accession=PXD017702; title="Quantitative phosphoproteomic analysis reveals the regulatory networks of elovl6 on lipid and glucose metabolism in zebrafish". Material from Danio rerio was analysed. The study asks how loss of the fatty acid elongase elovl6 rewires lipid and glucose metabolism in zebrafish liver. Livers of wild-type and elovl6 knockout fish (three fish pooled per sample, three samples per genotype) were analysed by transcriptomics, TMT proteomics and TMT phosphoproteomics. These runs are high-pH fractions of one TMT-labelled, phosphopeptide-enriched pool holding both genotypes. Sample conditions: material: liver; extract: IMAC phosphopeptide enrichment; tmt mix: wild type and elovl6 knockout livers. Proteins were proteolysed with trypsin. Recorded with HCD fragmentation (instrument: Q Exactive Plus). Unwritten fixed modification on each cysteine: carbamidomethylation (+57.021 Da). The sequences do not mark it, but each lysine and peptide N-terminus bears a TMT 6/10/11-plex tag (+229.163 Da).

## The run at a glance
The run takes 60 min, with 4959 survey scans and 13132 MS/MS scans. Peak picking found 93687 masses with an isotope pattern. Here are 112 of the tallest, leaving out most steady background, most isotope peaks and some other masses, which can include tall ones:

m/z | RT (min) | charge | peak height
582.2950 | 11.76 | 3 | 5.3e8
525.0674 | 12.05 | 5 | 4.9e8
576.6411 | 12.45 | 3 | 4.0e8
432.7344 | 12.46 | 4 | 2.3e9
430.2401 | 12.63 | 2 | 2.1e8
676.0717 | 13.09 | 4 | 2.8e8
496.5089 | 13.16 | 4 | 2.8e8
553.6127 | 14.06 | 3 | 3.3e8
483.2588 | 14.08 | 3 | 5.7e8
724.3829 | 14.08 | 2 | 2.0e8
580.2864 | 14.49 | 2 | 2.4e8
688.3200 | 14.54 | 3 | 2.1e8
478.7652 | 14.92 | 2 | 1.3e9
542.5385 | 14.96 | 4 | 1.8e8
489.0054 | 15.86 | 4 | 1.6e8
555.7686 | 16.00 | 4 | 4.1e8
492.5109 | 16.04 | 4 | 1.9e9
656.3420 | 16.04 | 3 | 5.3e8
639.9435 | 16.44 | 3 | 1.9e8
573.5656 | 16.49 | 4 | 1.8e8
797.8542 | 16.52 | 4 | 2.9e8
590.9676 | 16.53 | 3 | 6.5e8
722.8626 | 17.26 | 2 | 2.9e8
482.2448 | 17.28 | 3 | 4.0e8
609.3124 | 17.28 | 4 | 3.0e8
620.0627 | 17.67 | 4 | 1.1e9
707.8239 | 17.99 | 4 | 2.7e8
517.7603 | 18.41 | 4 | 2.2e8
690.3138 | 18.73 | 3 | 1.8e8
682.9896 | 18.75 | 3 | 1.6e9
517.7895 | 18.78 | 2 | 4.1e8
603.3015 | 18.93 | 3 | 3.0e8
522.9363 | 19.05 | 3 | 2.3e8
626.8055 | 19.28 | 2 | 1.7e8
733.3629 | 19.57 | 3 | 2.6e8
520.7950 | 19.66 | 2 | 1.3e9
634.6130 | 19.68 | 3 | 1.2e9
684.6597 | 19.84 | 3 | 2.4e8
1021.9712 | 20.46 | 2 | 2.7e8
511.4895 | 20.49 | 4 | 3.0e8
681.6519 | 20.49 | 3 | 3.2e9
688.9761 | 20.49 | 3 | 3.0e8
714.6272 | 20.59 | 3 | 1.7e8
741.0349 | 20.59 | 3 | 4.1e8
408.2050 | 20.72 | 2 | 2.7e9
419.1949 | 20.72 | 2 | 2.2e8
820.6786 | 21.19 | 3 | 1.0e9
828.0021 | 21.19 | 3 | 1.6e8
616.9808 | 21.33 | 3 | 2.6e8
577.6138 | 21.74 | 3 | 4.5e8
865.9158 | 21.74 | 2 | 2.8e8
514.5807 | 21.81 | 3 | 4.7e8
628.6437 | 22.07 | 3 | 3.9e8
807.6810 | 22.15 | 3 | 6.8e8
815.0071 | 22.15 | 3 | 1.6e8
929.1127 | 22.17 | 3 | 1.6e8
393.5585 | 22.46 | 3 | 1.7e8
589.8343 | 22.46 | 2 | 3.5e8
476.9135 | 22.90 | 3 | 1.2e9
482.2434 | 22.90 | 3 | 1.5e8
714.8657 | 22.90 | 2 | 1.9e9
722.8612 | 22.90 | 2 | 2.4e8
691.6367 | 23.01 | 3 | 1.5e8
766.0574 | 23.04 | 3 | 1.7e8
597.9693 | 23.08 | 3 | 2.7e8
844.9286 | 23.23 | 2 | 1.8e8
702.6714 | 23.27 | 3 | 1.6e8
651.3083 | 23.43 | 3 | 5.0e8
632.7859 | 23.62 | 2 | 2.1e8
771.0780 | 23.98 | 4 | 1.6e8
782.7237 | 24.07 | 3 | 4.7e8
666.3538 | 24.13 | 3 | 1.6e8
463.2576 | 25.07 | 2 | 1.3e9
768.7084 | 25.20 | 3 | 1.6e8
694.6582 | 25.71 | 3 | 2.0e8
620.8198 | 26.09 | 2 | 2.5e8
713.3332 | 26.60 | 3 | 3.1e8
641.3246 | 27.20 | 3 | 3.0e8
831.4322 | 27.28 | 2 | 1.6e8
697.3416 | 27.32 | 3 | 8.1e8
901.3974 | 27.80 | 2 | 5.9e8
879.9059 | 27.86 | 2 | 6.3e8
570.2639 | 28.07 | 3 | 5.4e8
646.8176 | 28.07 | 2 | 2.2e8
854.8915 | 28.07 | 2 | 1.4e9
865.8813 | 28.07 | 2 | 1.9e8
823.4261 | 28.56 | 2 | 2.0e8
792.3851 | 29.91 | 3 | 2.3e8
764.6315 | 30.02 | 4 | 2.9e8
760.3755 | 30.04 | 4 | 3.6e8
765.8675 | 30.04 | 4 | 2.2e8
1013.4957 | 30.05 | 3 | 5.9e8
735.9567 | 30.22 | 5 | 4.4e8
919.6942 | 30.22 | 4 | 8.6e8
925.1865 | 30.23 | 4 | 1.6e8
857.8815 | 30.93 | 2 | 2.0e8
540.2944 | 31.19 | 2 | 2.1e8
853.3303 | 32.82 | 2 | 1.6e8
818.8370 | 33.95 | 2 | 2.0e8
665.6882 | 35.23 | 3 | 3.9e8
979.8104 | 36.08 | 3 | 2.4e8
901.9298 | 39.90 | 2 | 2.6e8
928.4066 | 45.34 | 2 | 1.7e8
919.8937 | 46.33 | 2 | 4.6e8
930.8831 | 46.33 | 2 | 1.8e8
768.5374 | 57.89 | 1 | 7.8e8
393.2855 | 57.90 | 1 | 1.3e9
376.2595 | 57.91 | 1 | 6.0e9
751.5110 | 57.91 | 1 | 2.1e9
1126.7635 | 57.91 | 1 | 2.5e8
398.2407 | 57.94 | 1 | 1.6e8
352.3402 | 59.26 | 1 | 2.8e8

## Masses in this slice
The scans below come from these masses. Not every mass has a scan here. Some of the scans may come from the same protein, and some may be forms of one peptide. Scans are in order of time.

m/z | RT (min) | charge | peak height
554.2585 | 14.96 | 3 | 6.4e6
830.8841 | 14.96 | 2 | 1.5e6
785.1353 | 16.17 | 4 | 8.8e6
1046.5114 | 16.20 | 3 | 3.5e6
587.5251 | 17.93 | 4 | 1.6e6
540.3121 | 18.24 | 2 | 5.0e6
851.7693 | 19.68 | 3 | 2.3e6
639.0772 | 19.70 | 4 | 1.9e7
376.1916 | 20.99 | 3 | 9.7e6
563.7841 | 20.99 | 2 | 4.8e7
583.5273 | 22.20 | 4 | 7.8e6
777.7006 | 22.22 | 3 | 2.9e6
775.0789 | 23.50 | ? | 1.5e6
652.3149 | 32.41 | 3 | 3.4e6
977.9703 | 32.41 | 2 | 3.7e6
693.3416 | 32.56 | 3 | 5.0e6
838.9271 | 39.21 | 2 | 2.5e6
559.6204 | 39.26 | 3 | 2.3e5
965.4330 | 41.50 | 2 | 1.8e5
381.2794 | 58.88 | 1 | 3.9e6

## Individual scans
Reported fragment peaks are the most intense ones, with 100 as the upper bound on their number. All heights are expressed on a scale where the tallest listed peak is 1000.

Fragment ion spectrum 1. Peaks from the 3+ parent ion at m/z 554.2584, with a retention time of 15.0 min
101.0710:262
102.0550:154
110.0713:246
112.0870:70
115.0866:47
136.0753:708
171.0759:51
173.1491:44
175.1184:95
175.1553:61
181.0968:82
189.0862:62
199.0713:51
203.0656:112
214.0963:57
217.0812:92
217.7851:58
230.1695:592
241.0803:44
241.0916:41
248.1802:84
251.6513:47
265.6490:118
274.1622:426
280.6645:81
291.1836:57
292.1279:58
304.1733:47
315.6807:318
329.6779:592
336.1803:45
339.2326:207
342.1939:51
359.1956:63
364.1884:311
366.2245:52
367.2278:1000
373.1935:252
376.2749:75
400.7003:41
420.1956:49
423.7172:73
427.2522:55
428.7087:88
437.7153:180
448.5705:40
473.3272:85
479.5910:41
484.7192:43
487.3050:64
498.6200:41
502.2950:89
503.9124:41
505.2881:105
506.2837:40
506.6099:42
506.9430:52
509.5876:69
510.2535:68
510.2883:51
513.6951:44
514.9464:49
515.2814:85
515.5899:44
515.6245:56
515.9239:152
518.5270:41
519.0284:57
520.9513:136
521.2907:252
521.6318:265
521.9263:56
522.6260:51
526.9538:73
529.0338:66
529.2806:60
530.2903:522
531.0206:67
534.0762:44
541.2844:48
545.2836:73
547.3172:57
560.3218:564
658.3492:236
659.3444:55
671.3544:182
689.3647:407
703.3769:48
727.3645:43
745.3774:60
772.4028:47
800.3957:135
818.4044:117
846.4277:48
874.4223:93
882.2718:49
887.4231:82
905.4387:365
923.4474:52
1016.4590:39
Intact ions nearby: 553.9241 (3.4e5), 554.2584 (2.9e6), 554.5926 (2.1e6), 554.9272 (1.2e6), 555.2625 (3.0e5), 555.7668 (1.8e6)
Proposed peptide: HYQSEEKS[+79.9663]D (prob. 0.99)
Peaks accounted for: [(101.0710, "immonium Q"), (102.0550, "immonium E"), (110.0713, "immonium H"), (136.0753, "immonium Y"), (189.0862, "int(SE-CO)"), (199.0713, "int(SE-H2O)"), (203.0656, "y2-H3PO4"), (217.0812, "int(SE)"), (230.1695, "cleaved tag"), (265.6490, "b2²⁺"), (280.6645, "y3-H3PO4²⁺"), (292.1279, "int(YQ)"), (329.6779, "b3²⁺"), (339.2326, "a1"), (364.1884, "b4-H2O²⁺"), (367.2278, "b1"), (373.1935, "b4²⁺"), (428.7087, "b5-H2O²⁺"), (437.7153, "b5²⁺"), (487.3050, "int(EK)"), (502.2950, "a2"), (530.2903, "b2"), (560.3218, "y3-H3PO4"), (658.3492, "b3"), (689.3647, "y4-H3PO4"), (703.3769, "int(SEEK)"), (727.3645, "b4-H2O"), (745.3774, "b4"), (818.4044, "y5-H3PO4"), (846.4277, "a5"), (874.4223, "b5"), (905.4387, "y6-H3PO4")]

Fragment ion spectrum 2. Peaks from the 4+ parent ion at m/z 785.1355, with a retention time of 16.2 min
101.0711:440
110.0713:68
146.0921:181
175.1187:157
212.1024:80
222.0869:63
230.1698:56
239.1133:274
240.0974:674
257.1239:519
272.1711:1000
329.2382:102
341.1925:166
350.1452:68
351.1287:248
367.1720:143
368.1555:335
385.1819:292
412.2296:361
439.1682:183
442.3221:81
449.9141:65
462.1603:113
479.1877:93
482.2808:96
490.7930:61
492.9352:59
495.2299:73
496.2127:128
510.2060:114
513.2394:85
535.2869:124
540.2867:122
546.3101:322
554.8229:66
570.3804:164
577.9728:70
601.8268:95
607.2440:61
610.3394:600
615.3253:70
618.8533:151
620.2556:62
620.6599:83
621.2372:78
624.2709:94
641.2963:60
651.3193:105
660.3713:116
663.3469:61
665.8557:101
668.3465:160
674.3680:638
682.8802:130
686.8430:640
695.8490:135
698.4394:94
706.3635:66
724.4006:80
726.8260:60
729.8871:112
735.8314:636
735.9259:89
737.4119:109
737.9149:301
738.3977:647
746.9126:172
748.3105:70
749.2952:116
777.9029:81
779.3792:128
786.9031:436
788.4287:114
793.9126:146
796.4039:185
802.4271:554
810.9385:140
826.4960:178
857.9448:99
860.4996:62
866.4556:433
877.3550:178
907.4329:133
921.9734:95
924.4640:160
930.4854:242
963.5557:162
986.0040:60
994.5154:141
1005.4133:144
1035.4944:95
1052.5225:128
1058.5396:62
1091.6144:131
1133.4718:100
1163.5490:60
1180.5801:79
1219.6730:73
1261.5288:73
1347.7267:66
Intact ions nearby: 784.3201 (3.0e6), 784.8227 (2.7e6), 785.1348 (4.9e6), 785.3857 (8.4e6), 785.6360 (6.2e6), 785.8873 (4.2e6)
Proposed peptide: VLQQQHQQQQQQQQQQQQQAS[+79.9663]PR (prob. 0.99)
Peaks accounted for: [(101.0711, "immonium Q"), (110.0713, "immonium H"), (175.1187, "y1"), (230.1698, "cleaved tag"), (257.1239, "int(QQ)"), (272.1711, "y2"), (329.2382, "b1"), (341.1925, "y3-H3PO4"), (385.1819, "int(QQQ)"), (412.2296, "y4-H3PO4"), (439.1682, "y3"), (442.3221, "b2"), (482.2808, "b6²⁺"), (510.2060, "y4"), (513.2394, "int(QQQQ)"), (540.2867, "y5-H3PO4"), (546.3101, "b7²⁺"), (570.3804, "b3"), (601.8268, "b8-NH3²⁺"), (610.3394, "b8²⁺"), (620.2556, "y5-H2O"), (621.2372, "y5-NH3"), (665.8557, "b9-NH3²⁺"), (668.3465, "y6-H3PO4"), (674.3680, "b9²⁺"), (698.4394, "b4"), (729.8871, "b10-NH3²⁺"), (738.3977, "b10²⁺"), (748.3105, "y6-H2O"), (749.2952, "y6-NH3"), (793.9126, "b11-NH3²⁺"), (796.4039, "y7-H3PO4"), (802.4271, "b11²⁺"), (826.4960, "b5"), (857.9448, "b12-NH3²⁺"), (866.4556, "b12²⁺"), (877.3550, "y7-NH3"), (921.9734, "b13-NH3²⁺"), (924.4640, "y8-H3PO4"), (930.4854, "b13²⁺"), (963.5557, "b6"), (986.0040, "b14-NH3²⁺"), (994.5154, "b14²⁺"), (1005.4133, "y8-NH3"), (1052.5225, "y9-H3PO4"), (1058.5396, "b15²⁺"), (1091.6144, "b7"), (1133.4718, "y9-NH3"), (1180.5801, "y10-H3PO4"), (1219.6730, "b8"), (1261.5288, "y10-NH3"), (1347.7267, "b9")]

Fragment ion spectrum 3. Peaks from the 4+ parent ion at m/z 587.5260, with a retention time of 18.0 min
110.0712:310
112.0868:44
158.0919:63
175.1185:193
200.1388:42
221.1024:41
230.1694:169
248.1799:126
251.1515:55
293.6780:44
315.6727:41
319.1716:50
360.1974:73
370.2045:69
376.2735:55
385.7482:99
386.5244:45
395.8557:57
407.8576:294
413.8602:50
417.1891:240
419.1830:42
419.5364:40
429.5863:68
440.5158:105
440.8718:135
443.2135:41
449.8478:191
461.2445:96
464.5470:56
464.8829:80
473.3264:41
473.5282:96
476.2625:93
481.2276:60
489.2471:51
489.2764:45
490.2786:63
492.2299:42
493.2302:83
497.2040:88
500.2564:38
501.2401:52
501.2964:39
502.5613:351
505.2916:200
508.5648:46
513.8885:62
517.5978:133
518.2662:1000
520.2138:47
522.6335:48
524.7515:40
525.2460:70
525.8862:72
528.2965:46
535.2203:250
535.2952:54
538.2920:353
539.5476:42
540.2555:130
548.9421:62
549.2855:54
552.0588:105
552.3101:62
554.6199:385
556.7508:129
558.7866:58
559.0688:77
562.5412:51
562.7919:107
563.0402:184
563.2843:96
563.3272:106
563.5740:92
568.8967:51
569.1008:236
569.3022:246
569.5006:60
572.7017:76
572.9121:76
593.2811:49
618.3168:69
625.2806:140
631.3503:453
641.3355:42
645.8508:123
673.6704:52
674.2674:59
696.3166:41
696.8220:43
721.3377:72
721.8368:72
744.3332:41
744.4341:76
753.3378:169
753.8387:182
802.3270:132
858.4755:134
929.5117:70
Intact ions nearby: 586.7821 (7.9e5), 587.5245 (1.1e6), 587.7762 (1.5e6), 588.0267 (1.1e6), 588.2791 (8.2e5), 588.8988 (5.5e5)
Proposed peptide: RDEHM[+15.9949]S[+79.9663]EHAANLLGTGQR (prob. 0.99)
Peaks accounted for: [(110.0712, "immonium H"), (112.0868, "immonium R-NH3"), (158.0919, "y1-NH3"), (175.1185, "y1"), (230.1694, "cleaved tag"), (251.1515, "b2²⁺"), (315.6727, "b3²⁺"), (360.1974, "y3"), (370.2045, "int(AANL)"), (449.8478, "b8³⁺"), (461.2445, "y4"), (473.5282, "b9³⁺"), (492.2299, "b6-H3PO4²⁺"), (497.2040, "b10³⁺"), (500.2564, "y5-H2O"), (501.2401, "y5-NH3"), (501.2964, "b2"), (518.2662, "y5"), (535.2203, "b11³⁺"), (556.7508, "b7-H3PO4²⁺"), (569.3022, "y11²⁺"), (572.9121, "b12³⁺"), (625.2806, "b8-H3PO4²⁺"), (631.3503, "y6"), (674.2674, "b8²⁺"), (696.3166, "b10-H3PO4²⁺"), (696.8220, "b10-H3PO4²⁺ 13C"), (744.4341, "y7"), (753.3378, "b11-H3PO4²⁺"), (753.8387, "b11-H3PO4²⁺ 13C"), (802.3270, "b11²⁺"), (858.4755, "y8"), (929.5117, "y9")]

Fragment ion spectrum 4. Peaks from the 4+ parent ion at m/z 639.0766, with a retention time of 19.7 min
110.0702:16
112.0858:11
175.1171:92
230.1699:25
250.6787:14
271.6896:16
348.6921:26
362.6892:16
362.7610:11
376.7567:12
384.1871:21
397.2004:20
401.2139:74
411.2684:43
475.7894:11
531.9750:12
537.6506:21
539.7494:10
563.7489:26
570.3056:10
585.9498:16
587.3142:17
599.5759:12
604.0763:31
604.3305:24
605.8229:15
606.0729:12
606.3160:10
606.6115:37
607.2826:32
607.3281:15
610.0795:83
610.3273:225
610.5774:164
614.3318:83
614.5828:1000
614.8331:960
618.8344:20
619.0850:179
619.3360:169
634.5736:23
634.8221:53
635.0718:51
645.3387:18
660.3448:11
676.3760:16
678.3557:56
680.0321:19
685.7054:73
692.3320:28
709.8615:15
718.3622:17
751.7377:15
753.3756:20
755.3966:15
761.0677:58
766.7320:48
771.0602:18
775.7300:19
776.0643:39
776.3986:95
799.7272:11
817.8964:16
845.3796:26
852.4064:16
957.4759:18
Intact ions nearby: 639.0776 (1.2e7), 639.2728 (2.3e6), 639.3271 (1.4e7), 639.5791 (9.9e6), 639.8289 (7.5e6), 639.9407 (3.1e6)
Proposed peptide: RRPLS[+79.9663]ESESKPMSEPER (prob. 0.99)
Peaks accounted for: [(112.0858, "immonium R-NH3"), (175.1171, "y1"), (230.1699, "cleaved tag"), (271.6896, "b2²⁺"), (376.7567, "b4²⁺"), (384.1871, "y3-NH3"), (401.2139, "y3"), (411.2684, "b5-H3PO4²⁺"), (475.7894, "b6-H3PO4²⁺"), (570.3056, "b10³⁺"), (614.5828, "prec-H3PO4⁴⁺"), (614.8331, "prec-H3PO4⁴⁺ 13C"), (634.5736, "prec-H2O⁴⁺"), (634.8221, "prec-NH3⁴⁺"), (635.0718, "prec-NH3⁴⁺ 13C"), (645.3387, "y9²⁺"), (709.8615, "y10²⁺"), (718.3622, "b14³⁺"), (753.3756, "y11²⁺"), (817.8964, "y12²⁺"), (845.3796, "y7"), (852.4064, "y13-H3PO4²⁺"), (957.4759, "y15-H3PO4²⁺")]

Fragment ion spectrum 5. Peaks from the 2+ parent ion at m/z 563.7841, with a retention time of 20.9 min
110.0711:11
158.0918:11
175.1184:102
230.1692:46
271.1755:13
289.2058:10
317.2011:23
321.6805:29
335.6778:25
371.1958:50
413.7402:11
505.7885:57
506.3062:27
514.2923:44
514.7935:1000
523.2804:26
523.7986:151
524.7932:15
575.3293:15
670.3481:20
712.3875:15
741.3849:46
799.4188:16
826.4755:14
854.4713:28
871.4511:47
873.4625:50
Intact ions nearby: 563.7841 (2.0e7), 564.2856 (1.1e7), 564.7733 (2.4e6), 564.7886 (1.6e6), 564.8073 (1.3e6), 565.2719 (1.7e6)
Proposed peptide: SHS[+79.9663]FAIR (prob. 0.98)
Peaks accounted for: [(110.0711, "immonium H"), (158.0918, "y1-NH3"), (175.1184, "y1"), (230.1692, "cleaved tag"), (271.1755, "y2-NH3"), (289.2058, "a1"), (317.2011, "b1"), (335.6778, "b4-H3PO4²⁺"), (371.1958, "b5-H3PO4²⁺"), (506.3062, "y4"), (514.7935, "prec-H3PO4²⁺"), (523.2804, "b3-H3PO4"), (575.3293, "y5-H3PO4"), (670.3481, "b4-H3PO4"), (712.3875, "y6-H3PO4"), (741.3849, "b5-H3PO4"), (854.4713, "b6-H3PO4")]

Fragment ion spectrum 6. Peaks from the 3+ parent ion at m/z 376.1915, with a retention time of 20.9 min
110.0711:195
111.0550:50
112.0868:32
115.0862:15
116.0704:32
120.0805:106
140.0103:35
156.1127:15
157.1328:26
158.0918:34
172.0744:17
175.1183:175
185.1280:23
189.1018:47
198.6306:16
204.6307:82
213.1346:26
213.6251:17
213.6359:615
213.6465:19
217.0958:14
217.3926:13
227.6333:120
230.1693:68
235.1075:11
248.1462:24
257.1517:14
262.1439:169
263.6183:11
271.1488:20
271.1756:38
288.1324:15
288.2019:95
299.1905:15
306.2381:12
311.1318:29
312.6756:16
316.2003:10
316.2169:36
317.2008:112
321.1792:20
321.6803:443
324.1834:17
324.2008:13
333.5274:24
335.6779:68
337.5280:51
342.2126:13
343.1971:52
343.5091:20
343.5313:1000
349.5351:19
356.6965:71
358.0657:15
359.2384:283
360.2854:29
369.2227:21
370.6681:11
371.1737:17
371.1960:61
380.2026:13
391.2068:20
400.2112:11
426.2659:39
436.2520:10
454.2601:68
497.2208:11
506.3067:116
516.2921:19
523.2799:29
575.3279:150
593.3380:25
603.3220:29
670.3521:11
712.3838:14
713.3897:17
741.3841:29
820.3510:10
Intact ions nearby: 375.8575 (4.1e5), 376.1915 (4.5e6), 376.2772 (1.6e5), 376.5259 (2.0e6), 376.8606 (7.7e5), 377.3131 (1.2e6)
Same neutral mass as scan 5, in a different charge state and at about the same time. Recurring here: that scan's b1, y1 and y4.
Proposed peptide: SHS[+79.9663]FAIR (prob. 0.99)
Peaks accounted for: [(110.0711, "immonium H"), (112.0868, "immonium R-NH3"), (120.0805, "immonium F"), (157.1328, "int(AI-CO)"), (158.0918, "y1-NH3"), (175.1183, "y1"), (185.1280, "int(AI)"), (227.6333, "b2²⁺"), (230.1693, "cleaved tag"), (262.1439, "b3-H3PO4²⁺"), (271.1756, "y2-NH3"), (288.2019, "y2"), (311.1318, "b3²⁺"), (317.2008, "b1"), (335.6779, "b4-H3PO4²⁺"), (342.2126, "y3-NH3"), (343.5313, "prec-H3PO4³⁺"), (356.6965, "y6-H3PO4²⁺"), (359.2384, "y3"), (371.1960, "b5-H3PO4²⁺"), (426.2659, "a2"), (436.2520, "b2-H2O"), (454.2601, "b2"), (506.3067, "y4"), (523.2799, "b3-H3PO4"), (575.3279, "y5-H3PO4"), (670.3521, "b4-H3PO4"), (712.3838, "y6-H3PO4"), (741.3841, "b5-H3PO4")]

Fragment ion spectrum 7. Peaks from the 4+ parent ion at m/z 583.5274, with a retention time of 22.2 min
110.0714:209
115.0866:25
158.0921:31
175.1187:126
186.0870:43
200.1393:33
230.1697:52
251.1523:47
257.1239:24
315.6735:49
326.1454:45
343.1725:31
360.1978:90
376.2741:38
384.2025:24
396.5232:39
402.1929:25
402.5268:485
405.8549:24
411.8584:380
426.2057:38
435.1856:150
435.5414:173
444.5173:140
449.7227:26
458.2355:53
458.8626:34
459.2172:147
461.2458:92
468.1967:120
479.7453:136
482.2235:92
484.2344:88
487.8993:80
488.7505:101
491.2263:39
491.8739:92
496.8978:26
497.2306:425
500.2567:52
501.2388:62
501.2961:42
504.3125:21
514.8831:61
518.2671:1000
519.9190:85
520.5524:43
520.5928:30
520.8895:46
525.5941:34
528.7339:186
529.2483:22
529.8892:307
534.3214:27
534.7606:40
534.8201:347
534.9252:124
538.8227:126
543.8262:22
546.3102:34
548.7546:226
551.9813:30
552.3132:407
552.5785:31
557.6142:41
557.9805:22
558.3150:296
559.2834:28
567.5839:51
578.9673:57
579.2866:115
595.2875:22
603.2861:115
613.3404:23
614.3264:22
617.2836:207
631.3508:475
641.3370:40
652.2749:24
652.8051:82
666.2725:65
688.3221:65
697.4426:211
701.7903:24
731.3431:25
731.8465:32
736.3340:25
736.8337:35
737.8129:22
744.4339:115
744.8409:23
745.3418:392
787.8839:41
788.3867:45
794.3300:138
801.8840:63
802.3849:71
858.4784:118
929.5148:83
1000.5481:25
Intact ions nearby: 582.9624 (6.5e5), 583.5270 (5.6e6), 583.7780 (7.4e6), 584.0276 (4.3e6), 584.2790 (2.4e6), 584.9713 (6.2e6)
Against scan 3, this peptide measures about 15.99 Da lighter. Shared peaks include that scan's y1, y3, y4, y5, y6, y7, y8 and y9. Shifted by that mass, divided by the ion's charge: that scan's b8²⁺ to 666.2725, b8³⁺ to 444.5173, b9³⁺ to 468.1967, b10³⁺ to 491.8739, b11²⁺ to 794.3300.
Proposed peptide: RDEHMS[+79.9663]EHAANLLGTGQR (prob. 0.99)
Peaks accounted for: [(110.0714, "immonium H"), (158.0921, "y1-NH3"), (175.1187, "y1"), (186.0870, "int(AN)"), (230.1697, "cleaved tag"), (251.1523, "b2²⁺"), (257.1239, "int(AAN)"), (315.6735, "b3²⁺"), (343.1725, "y3-NH3"), (360.1978, "y3"), (384.2025, "b4²⁺"), (444.5173, "b8³⁺"), (449.7227, "b5²⁺"), (461.2458, "y4"), (468.1967, "b9³⁺"), (484.2344, "b6-H3PO4²⁺"), (491.8739, "b10³⁺"), (500.2567, "y5-H2O"), (501.2388, "y5-NH3"), (501.2961, "b2"), (518.2671, "y5"), (529.8892, "b11³⁺"), (548.7546, "b7-H3PO4²⁺"), (567.5839, "b12³⁺"), (613.3404, "y6-H2O"), (614.3264, "y6-NH3"), (617.2836, "b8-H3PO4²⁺"), (631.3508, "y6"), (652.8051, "b9-H3PO4²⁺"), (666.2725, "b8²⁺"), (688.3221, "b10-H3PO4²⁺"), (701.7903, "b9²⁺"), (744.4339, "y7"), (745.3418, "b11-H3PO4²⁺"), (794.3300, "b11²⁺"), (801.8840, "b12-H3PO4²⁺"), (802.3849, "y15-H3PO4²⁺"), (858.4784, "y8"), (929.5148, "y9"), (1000.5481, "y10")]

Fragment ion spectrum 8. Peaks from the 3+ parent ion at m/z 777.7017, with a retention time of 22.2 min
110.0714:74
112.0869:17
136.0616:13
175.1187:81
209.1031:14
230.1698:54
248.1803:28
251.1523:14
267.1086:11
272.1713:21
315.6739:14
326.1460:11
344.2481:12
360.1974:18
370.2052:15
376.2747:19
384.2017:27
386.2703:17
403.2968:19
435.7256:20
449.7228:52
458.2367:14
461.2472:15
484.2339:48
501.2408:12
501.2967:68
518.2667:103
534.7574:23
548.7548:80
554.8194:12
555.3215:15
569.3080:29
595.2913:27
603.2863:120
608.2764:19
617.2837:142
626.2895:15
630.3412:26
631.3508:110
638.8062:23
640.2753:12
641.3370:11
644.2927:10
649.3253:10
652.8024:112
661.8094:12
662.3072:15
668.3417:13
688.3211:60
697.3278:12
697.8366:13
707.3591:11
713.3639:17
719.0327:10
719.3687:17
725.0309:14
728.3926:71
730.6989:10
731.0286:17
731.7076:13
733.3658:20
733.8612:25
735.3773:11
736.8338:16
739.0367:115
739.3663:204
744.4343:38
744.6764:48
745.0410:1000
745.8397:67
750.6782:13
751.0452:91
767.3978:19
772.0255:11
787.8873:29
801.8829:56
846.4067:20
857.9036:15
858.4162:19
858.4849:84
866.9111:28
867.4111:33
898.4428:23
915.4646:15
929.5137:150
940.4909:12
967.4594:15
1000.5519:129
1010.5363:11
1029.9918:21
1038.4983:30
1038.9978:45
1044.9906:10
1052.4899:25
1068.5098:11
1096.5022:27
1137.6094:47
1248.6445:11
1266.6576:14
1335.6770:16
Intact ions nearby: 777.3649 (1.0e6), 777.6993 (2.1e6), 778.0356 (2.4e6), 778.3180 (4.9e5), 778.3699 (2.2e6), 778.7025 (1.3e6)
Same neutral mass as scan 7, in a different charge state and at about the same time. Shared peaks include that scan's y3, y4, y5, y6, y7, y8, y9 and y10.
Proposed peptide: RDEHMS[+79.9663]EHAANLLGTGQR (prob. 0.99)
Peaks accounted for: [(110.0714, "immonium H"), (112.0869, "immonium R-NH3"), (175.1187, "y1"), (209.1031, "int(HA)"), (230.1698, "cleaved tag"), (251.1523, "b2²⁺"), (267.1086, "int(EH)"), (315.6739, "b3²⁺"), (360.1974, "y3"), (370.2052, "int(AANL)"), (384.2017, "b4²⁺"), (386.2703, "b1"), (449.7228, "b5²⁺"), (461.2472, "y4"), (484.2339, "b6-H3PO4²⁺"), (501.2408, "y5-NH3"), (501.2967, "b2"), (518.2667, "y5"), (548.7548, "b7-H3PO4²⁺"), (569.3080, "y11²⁺"), (617.2837, "b8-H3PO4²⁺"), (630.3412, "b3"), (631.3508, "y6"), (652.8024, "b9-H3PO4²⁺"), (668.3417, "y13-H3PO4²⁺"), (688.3211, "b10-H3PO4²⁺"), (733.8612, "y14-H3PO4²⁺"), (744.4343, "y7"), (745.0410, "prec-H3PO4³⁺"), (767.3978, "b4"), (772.0255, "prec-NH3³⁺"), (801.8829, "b12-H3PO4²⁺"), (858.4849, "y8"), (866.9111, "y16-H3PO4²⁺"), (867.4111, "y16-H3PO4²⁺ 13C"), (898.4428, "b5"), (929.5137, "y9"), (967.4594, "b6-H3PO4"), (1000.5519, "y10"), (1029.9918, "b17-H3PO4²⁺"), (1096.5022, "b7-H3PO4"), (1137.6094, "y11"), (1248.6445, "y12-H2O"), (1266.6576, "y12"), (1335.6770, "y13-H3PO4")]

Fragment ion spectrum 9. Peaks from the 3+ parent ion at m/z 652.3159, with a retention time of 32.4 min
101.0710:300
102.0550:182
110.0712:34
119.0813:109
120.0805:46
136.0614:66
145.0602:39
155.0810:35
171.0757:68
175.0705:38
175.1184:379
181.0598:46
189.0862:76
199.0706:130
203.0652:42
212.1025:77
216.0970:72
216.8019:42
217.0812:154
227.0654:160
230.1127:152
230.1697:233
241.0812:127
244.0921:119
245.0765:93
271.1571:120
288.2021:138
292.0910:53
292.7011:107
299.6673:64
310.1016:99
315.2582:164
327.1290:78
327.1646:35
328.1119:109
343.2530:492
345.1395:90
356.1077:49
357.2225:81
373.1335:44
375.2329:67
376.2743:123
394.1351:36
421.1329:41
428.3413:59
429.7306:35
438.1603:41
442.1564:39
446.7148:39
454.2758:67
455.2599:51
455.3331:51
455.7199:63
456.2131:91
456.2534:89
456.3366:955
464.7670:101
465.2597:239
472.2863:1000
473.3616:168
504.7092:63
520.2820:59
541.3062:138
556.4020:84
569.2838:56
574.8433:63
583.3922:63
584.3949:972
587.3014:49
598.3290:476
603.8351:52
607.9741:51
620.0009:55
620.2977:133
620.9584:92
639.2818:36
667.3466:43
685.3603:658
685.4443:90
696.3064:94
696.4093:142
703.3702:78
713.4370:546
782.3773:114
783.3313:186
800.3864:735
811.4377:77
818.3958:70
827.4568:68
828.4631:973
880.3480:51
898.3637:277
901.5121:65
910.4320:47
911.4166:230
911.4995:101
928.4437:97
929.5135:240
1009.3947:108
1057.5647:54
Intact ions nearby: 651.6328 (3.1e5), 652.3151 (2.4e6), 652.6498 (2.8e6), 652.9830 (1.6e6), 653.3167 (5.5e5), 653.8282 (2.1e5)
Proposed peptide: ILQEDTQDSGS[+79.9663]PSIR (prob. 0.99)
Peaks accounted for: [(101.0710, "immonium Q"), (102.0550, "immonium E"), (145.0602, "int(SG)"), (175.0705, "int(DS-CO)"), (175.1184, "y1"), (189.0862, "int(DT-CO)"), (199.0706, "int(DT-H2O)"), (203.0652, "int(DS)"), (212.1025, "int(TQ-H2O)"), (216.0970, "int(QD-CO)"), (217.0812, "int(DT)"), (227.0654, "int(ED-H2O)"), (230.1127, "int(TQ)"), (230.1697, "cleaved tag"), (244.0921, "int(QD)"), (245.0765, "int(ED)"), (271.1571, "y5-H3PO4²⁺"), (288.2021, "y2"), (299.6673, "y6-H3PO4²⁺"), (315.2582, "a1"), (327.1290, "int(DTQ-H2O)"), (343.2530, "b1"), (345.1395, "int(DTQ)"), (357.2225, "y3-H2O"), (373.1335, "int(QED)"), (375.2329, "y3"), (428.3413, "a2"), (454.2758, "y4-H2O"), (455.2599, "y4-NH3"), (456.3366, "b2"), (472.2863, "y4"), (504.7092, "y9-H2O²⁺"), (541.3062, "y5-H3PO4"), (556.4020, "a3"), (584.3949, "b3"), (598.3290, "y6-H3PO4"), (639.2818, "y5"), (685.3603, "y7-H3PO4"), (685.4443, "a4"), (696.3064, "y6"), (696.4093, "b4-NH3"), (713.4370, "b4"), (783.3313, "y7"), (800.3864, "y8-H3PO4"), (811.4377, "b5-NH3"), (828.4631, "b5"), (880.3480, "y8-H2O"), (898.3637, "y8"), (901.5121, "a6"), (911.4995, "b6-H2O"), (928.4437, "y9-H3PO4"), (929.5135, "b6"), (1009.3947, "y9-NH3"), (1057.5647, "b7")]

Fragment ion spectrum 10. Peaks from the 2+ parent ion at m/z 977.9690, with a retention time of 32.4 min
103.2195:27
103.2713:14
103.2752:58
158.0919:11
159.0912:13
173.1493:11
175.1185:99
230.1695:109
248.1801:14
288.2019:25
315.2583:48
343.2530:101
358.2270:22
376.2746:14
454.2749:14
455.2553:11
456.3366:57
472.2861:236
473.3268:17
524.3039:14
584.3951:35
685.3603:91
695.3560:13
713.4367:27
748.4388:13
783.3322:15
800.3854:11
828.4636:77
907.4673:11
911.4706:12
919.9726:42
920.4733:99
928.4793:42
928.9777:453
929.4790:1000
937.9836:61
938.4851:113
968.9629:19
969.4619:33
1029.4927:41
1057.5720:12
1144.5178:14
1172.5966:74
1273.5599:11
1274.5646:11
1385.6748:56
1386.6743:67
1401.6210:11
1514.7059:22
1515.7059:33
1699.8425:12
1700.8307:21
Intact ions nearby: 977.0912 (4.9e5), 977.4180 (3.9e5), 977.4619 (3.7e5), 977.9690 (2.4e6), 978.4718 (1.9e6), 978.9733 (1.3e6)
The same neutral mass as scan 9, in a different charge state and at about the same time. Recurring here: that scan's b3, b4, b5, b7, y1, y2, y4 and y7.
Proposed peptide: ILQEDTQDSGS[+79.9663]PSIR (prob. 0.90); else ILQEDTQDS[+79.9663]GSPSIR (prob. 0.05)
Peaks accounted for (best match): [(158.0919, "y1-NH3"), (175.1185, "y1"), (230.1695, "cleaved tag"), (288.2019, "y2"), (315.2583, "a1"), (343.2530, "b1"), (454.2749, "y4-H2O"), (455.2553, "y4-NH3"), (456.3366, "b2"), (472.2861, "y4"), (584.3951, "b3"), (685.3603, "y7-H3PO4"), (713.4367, "b4"), (783.3322, "y7"), (800.3854, "y8-H3PO4"), (828.4636, "b5"), (928.9777, "prec-H3PO4²⁺"), (929.4790, "prec-H3PO4²⁺ 13C"), (968.9629, "prec-H2O²⁺"), (969.4619, "prec-NH3²⁺"), (1029.4927, "y10-H3PO4"), (1057.5720, "b7"), (1144.5178, "y11-H3PO4"), (1172.5966, "b8"), (1273.5599, "y12-H3PO4"), (1274.5646, "y12-H3PO4 13C"), (1385.6748, "b11-H3PO4"), (1386.6743, "b11-H3PO4 13C"), (1401.6210, "y13-H3PO4"), (1514.7059, "y14-H3PO4"), (1515.7059, "y14-H3PO4 13C")]

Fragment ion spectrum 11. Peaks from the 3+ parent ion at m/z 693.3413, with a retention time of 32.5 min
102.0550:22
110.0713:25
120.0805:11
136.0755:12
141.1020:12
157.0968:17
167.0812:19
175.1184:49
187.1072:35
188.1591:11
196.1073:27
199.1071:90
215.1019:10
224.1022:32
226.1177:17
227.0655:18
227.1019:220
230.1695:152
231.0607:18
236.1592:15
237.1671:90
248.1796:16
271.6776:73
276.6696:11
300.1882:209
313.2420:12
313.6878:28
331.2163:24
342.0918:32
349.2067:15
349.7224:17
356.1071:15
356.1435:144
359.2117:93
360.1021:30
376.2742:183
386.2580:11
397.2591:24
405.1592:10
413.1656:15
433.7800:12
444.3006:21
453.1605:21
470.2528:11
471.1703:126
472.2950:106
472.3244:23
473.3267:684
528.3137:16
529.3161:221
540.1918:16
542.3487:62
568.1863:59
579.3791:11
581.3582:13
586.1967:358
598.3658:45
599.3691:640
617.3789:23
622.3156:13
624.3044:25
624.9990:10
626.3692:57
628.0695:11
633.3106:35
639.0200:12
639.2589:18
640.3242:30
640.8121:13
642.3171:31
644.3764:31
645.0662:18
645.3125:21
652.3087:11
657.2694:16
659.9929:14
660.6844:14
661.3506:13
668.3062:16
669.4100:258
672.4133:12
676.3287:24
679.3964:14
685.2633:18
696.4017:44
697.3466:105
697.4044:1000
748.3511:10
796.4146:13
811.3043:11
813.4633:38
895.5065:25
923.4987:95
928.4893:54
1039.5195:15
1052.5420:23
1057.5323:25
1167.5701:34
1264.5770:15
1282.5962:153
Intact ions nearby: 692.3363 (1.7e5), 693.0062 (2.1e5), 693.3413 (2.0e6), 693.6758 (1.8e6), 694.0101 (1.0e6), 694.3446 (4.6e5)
Proposed peptide: ELGPAPEEDDVGS[+79.9663]PK (prob. 0.99)
Peaks accounted for: [(102.0550, "immonium E"), (157.0968, "int(VG)"), (187.1072, "int(DV-CO)"), (199.1071, "int(PE-CO)"), (215.1019, "int(DV)"), (226.1177, "int(GPA)"), (227.1019, "int(PE)"), (230.1695, "cleaved tag"), (231.0607, "int(DD)"), (237.1671, "y2²⁺"), (271.6776, "y3-H3PO4²⁺"), (300.1882, "y4-H3PO4²⁺"), (331.2163, "a1"), (342.0918, "int(EDD-H2O)"), (349.7224, "y5-H3PO4²⁺"), (356.1435, "int(PEE)"), (359.2117, "b1"), (360.1021, "int(EDD)"), (376.2742, "y1"), (444.3006, "a2"), (471.1703, "int(PEED)"), (472.2950, "b2"), (473.3267, "y2"), (529.3161, "b3"), (542.3487, "y3-H3PO4"), (586.1967, "int(PEEDD)"), (599.3691, "y4-H3PO4"), (622.3156, "y3-H2O"), (626.3692, "b4"), (639.2589, "int(PAPEED)"), (640.3242, "y3"), (642.3171, "y10-H3PO4²⁺"), (660.6844, "prec-H3PO4³⁺"), (669.4100, "a5"), (679.3964, "b5-H2O"), (685.2633, "int(PEEDDV)"), (697.3466, "y4"), (697.4044, "b5"), (796.4146, "y5"), (813.4633, "y6-H3PO4"), (895.5065, "a7"), (923.4987, "b7"), (928.4893, "y7-H3PO4"), (1052.5420, "b8"), (1057.5323, "y8-H3PO4"), (1167.5701, "b9"), (1264.5770, "b10-H2O"), (1282.5962, "b10")]

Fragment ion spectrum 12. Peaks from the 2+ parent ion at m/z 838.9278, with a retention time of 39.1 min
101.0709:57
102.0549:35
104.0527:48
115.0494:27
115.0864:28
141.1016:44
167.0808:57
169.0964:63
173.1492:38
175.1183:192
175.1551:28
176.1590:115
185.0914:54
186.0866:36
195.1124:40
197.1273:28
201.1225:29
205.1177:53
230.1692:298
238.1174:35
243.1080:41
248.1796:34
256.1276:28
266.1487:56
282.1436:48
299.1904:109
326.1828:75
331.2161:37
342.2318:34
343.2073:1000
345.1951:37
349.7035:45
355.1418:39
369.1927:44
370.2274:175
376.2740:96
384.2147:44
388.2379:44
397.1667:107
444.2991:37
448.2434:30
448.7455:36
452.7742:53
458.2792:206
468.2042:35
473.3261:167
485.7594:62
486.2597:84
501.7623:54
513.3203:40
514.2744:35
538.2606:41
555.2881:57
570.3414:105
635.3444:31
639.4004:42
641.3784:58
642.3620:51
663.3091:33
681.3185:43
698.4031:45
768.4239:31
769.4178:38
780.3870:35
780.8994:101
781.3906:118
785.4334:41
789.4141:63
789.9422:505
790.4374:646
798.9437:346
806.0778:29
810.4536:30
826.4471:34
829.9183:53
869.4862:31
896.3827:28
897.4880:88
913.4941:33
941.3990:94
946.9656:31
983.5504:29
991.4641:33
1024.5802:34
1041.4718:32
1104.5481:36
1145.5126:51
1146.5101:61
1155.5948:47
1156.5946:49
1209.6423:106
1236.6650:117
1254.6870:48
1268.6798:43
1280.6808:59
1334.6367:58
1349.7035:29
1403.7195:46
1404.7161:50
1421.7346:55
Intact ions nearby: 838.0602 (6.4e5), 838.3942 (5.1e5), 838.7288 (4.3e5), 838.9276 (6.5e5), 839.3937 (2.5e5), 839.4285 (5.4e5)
Proposed peptide: S[+79.9663]APETLTLPDPAR (prob. 0.99)
Peaks accounted for: [(102.0549, "immonium E"), (175.1183, "y1"), (230.1692, "cleaved tag"), (326.1828, "y3-NH3"), (343.2073, "y3"), (370.2274, "b2-H3PO4"), (397.1667, "b1"), (468.2042, "b2"), (538.2606, "y5-NH3"), (555.2881, "y5"), (769.4178, "y7"), (789.9422, "prec-H3PO4²⁺"), (790.4374, "prec-H3PO4²⁺ 13C"), (810.4536, "b6-H3PO4"), (829.9183, "prec-H2O²⁺"), (983.5504, "y9"), (991.4641, "b7-H2O"), (1024.5802, "b8-H3PO4"), (1104.5481, "b8-H2O"), (1209.6423, "y11"), (1236.6650, "b10-H3PO4"), (1280.6808, "y12"), (1334.6367, "b10")]

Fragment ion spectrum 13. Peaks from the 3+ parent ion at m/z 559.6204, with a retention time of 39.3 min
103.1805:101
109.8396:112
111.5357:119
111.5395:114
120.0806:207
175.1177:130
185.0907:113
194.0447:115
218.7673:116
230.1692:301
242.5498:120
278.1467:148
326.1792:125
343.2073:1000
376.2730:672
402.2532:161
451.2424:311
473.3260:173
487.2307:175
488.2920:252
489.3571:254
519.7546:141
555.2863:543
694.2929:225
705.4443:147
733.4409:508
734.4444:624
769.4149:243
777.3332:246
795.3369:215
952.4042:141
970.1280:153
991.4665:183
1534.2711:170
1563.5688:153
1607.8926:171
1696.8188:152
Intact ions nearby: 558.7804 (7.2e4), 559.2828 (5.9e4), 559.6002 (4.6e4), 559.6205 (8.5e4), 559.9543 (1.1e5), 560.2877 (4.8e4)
The same neutral mass as scan 12, at another charge and at about the same time. The peaks in common include that scan's y1, y3, y5 and y7.
Proposed peptide: S[+79.9663]APETLTLPDPAR (prob. 0.98)
Peaks accounted for: [(175.1177, "y1"), (230.1692, "cleaved tag"), (278.1467, "y5²⁺"), (326.1792, "y3-NH3"), (343.2073, "y3"), (555.2863, "y5"), (694.2929, "b4"), (769.4149, "y7"), (777.3332, "b5-H2O"), (795.3369, "b5"), (991.4665, "b7-H2O")]

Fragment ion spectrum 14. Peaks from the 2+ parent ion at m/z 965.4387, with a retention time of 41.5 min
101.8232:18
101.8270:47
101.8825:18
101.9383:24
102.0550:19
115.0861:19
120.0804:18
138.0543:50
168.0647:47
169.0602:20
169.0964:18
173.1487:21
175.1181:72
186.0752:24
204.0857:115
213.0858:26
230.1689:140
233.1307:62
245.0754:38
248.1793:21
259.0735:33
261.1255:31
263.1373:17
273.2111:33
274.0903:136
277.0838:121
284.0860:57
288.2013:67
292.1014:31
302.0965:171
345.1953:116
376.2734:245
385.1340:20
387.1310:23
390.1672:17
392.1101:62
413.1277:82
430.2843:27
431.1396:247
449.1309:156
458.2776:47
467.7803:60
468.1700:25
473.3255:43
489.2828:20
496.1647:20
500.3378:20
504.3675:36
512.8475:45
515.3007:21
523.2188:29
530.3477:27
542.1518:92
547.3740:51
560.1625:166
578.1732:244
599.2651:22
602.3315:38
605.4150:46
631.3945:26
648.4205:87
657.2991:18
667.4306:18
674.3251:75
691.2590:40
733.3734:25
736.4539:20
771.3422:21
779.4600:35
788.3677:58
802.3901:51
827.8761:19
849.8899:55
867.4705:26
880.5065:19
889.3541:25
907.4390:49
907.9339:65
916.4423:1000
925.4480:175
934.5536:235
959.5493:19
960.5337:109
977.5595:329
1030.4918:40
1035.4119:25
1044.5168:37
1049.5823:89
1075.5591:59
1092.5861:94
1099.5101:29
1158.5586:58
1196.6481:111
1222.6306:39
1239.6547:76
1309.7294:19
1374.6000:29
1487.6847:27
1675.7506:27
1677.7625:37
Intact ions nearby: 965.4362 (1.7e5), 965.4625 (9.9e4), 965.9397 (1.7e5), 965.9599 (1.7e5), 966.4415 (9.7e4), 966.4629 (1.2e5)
Proposed peptide: DLGSMS[+79.9663]LENPCELR (prob. 0.99)
Peaks accounted for: [(102.0550, "immonium E"), (175.1181, "y1"), (230.1689, "cleaved tag"), (288.2013, "y2"), (345.1953, "b1"), (387.1310, "int(PCE)"), (430.2843, "a2"), (458.2776, "b2"), (515.3007, "b3"), (602.3315, "b4"), (657.2991, "y5-NH3"), (674.3251, "y5"), (733.3734, "b5"), (771.3422, "y6-NH3"), (788.3677, "y6"), (802.3901, "b6-H3PO4"), (916.4423, "prec-H3PO4²⁺"), (1030.4918, "y8"), (1044.5168, "b8-H3PO4"), (1099.5101, "y9-H3PO4"), (1158.5586, "b9-H3PO4"), (1374.6000, "y12-H3PO4"), (1487.6847, "y13-H3PO4")]

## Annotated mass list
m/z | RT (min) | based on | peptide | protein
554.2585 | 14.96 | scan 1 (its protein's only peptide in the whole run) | HYQSEEKS[+79.9663]D | gtf2f2a (rests on one peptide)
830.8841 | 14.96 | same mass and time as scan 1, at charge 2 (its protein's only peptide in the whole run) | HYQSEEKS[+79.9663]D | gtf2f2a (rests on one peptide)
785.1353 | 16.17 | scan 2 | VLQQQHQQQQQQQQQQQQQAS[+79.9663]PR | pbrm1l
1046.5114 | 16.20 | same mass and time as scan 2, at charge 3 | VLQQQHQQQQQQQQQQQQQAS[+79.9663]PR | pbrm1l
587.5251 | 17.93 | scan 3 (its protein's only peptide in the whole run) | RDEHM[+15.9949]S[+79.9663]EHAANLLGTGQR | enpp1 (rests on one peptide)
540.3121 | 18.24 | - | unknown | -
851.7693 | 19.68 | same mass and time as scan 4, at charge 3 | RRPLS[+79.9663]ESESKPMSEPER | Caskin-2 isoform X1 (A0AC58J4A0)
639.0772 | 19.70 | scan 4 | RRPLS[+79.9663]ESESKPMSEPER | Caskin-2 isoform X1 (A0AC58J4A0)
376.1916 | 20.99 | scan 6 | SHS[+79.9663]FAIR | Caskin-2 isoform X1 (A0AC58J4A0)
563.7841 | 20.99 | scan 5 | SHS[+79.9663]FAIR | Caskin-2 isoform X1 (A0AC58J4A0)
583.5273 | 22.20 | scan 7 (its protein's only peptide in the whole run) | RDEHMS[+79.9663]EHAANLLGTGQR | enpp1 (rests on one peptide)
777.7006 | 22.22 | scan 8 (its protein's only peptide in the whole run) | RDEHMS[+79.9663]EHAANLLGTGQR | enpp1 (rests on one peptide)
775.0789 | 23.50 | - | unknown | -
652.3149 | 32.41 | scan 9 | ILQEDTQDSGS[+79.9663]PSIR | atg2a
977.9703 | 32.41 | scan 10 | ILQEDTQDSGS[+79.9663]PSIR (site uncertain) | atg2a
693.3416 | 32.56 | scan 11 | ELGPAPEEDDVGS[+79.9663]PK | pbrm1l
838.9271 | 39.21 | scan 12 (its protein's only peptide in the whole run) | S[+79.9663]APETLTLPDPAR | pitpnc1a (rests on one peptide)
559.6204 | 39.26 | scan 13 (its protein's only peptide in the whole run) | S[+79.9663]APETLTLPDPAR | pitpnc1a (rests on one peptide)
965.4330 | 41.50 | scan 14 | DLGSMS[+79.9663]LENPCELR | atg2a
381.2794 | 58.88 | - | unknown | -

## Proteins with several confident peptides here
- Scans 2 and 11: 2 peptides of Polybromo 1, like isoform X1 (pbrm1l, A0AC58JR26). These scans cover residues 588-602 and 1410-1432 of its 1657 residues.
- Scans 4, 5 and 6: 2 peptides of Caskin-2 isoform X1 (LOC100334642, A0AC58J4A0). These scans cover residues 911-917 and 991-1007 of its 1285 residues.
- Scans 9, 10 and 14: 2 peptides of Autophagy-related protein 2 homolog A (atg2a, A0A0R4IKT5). These scans cover residues 832-845 and 1360-1374 of its 2022 residues.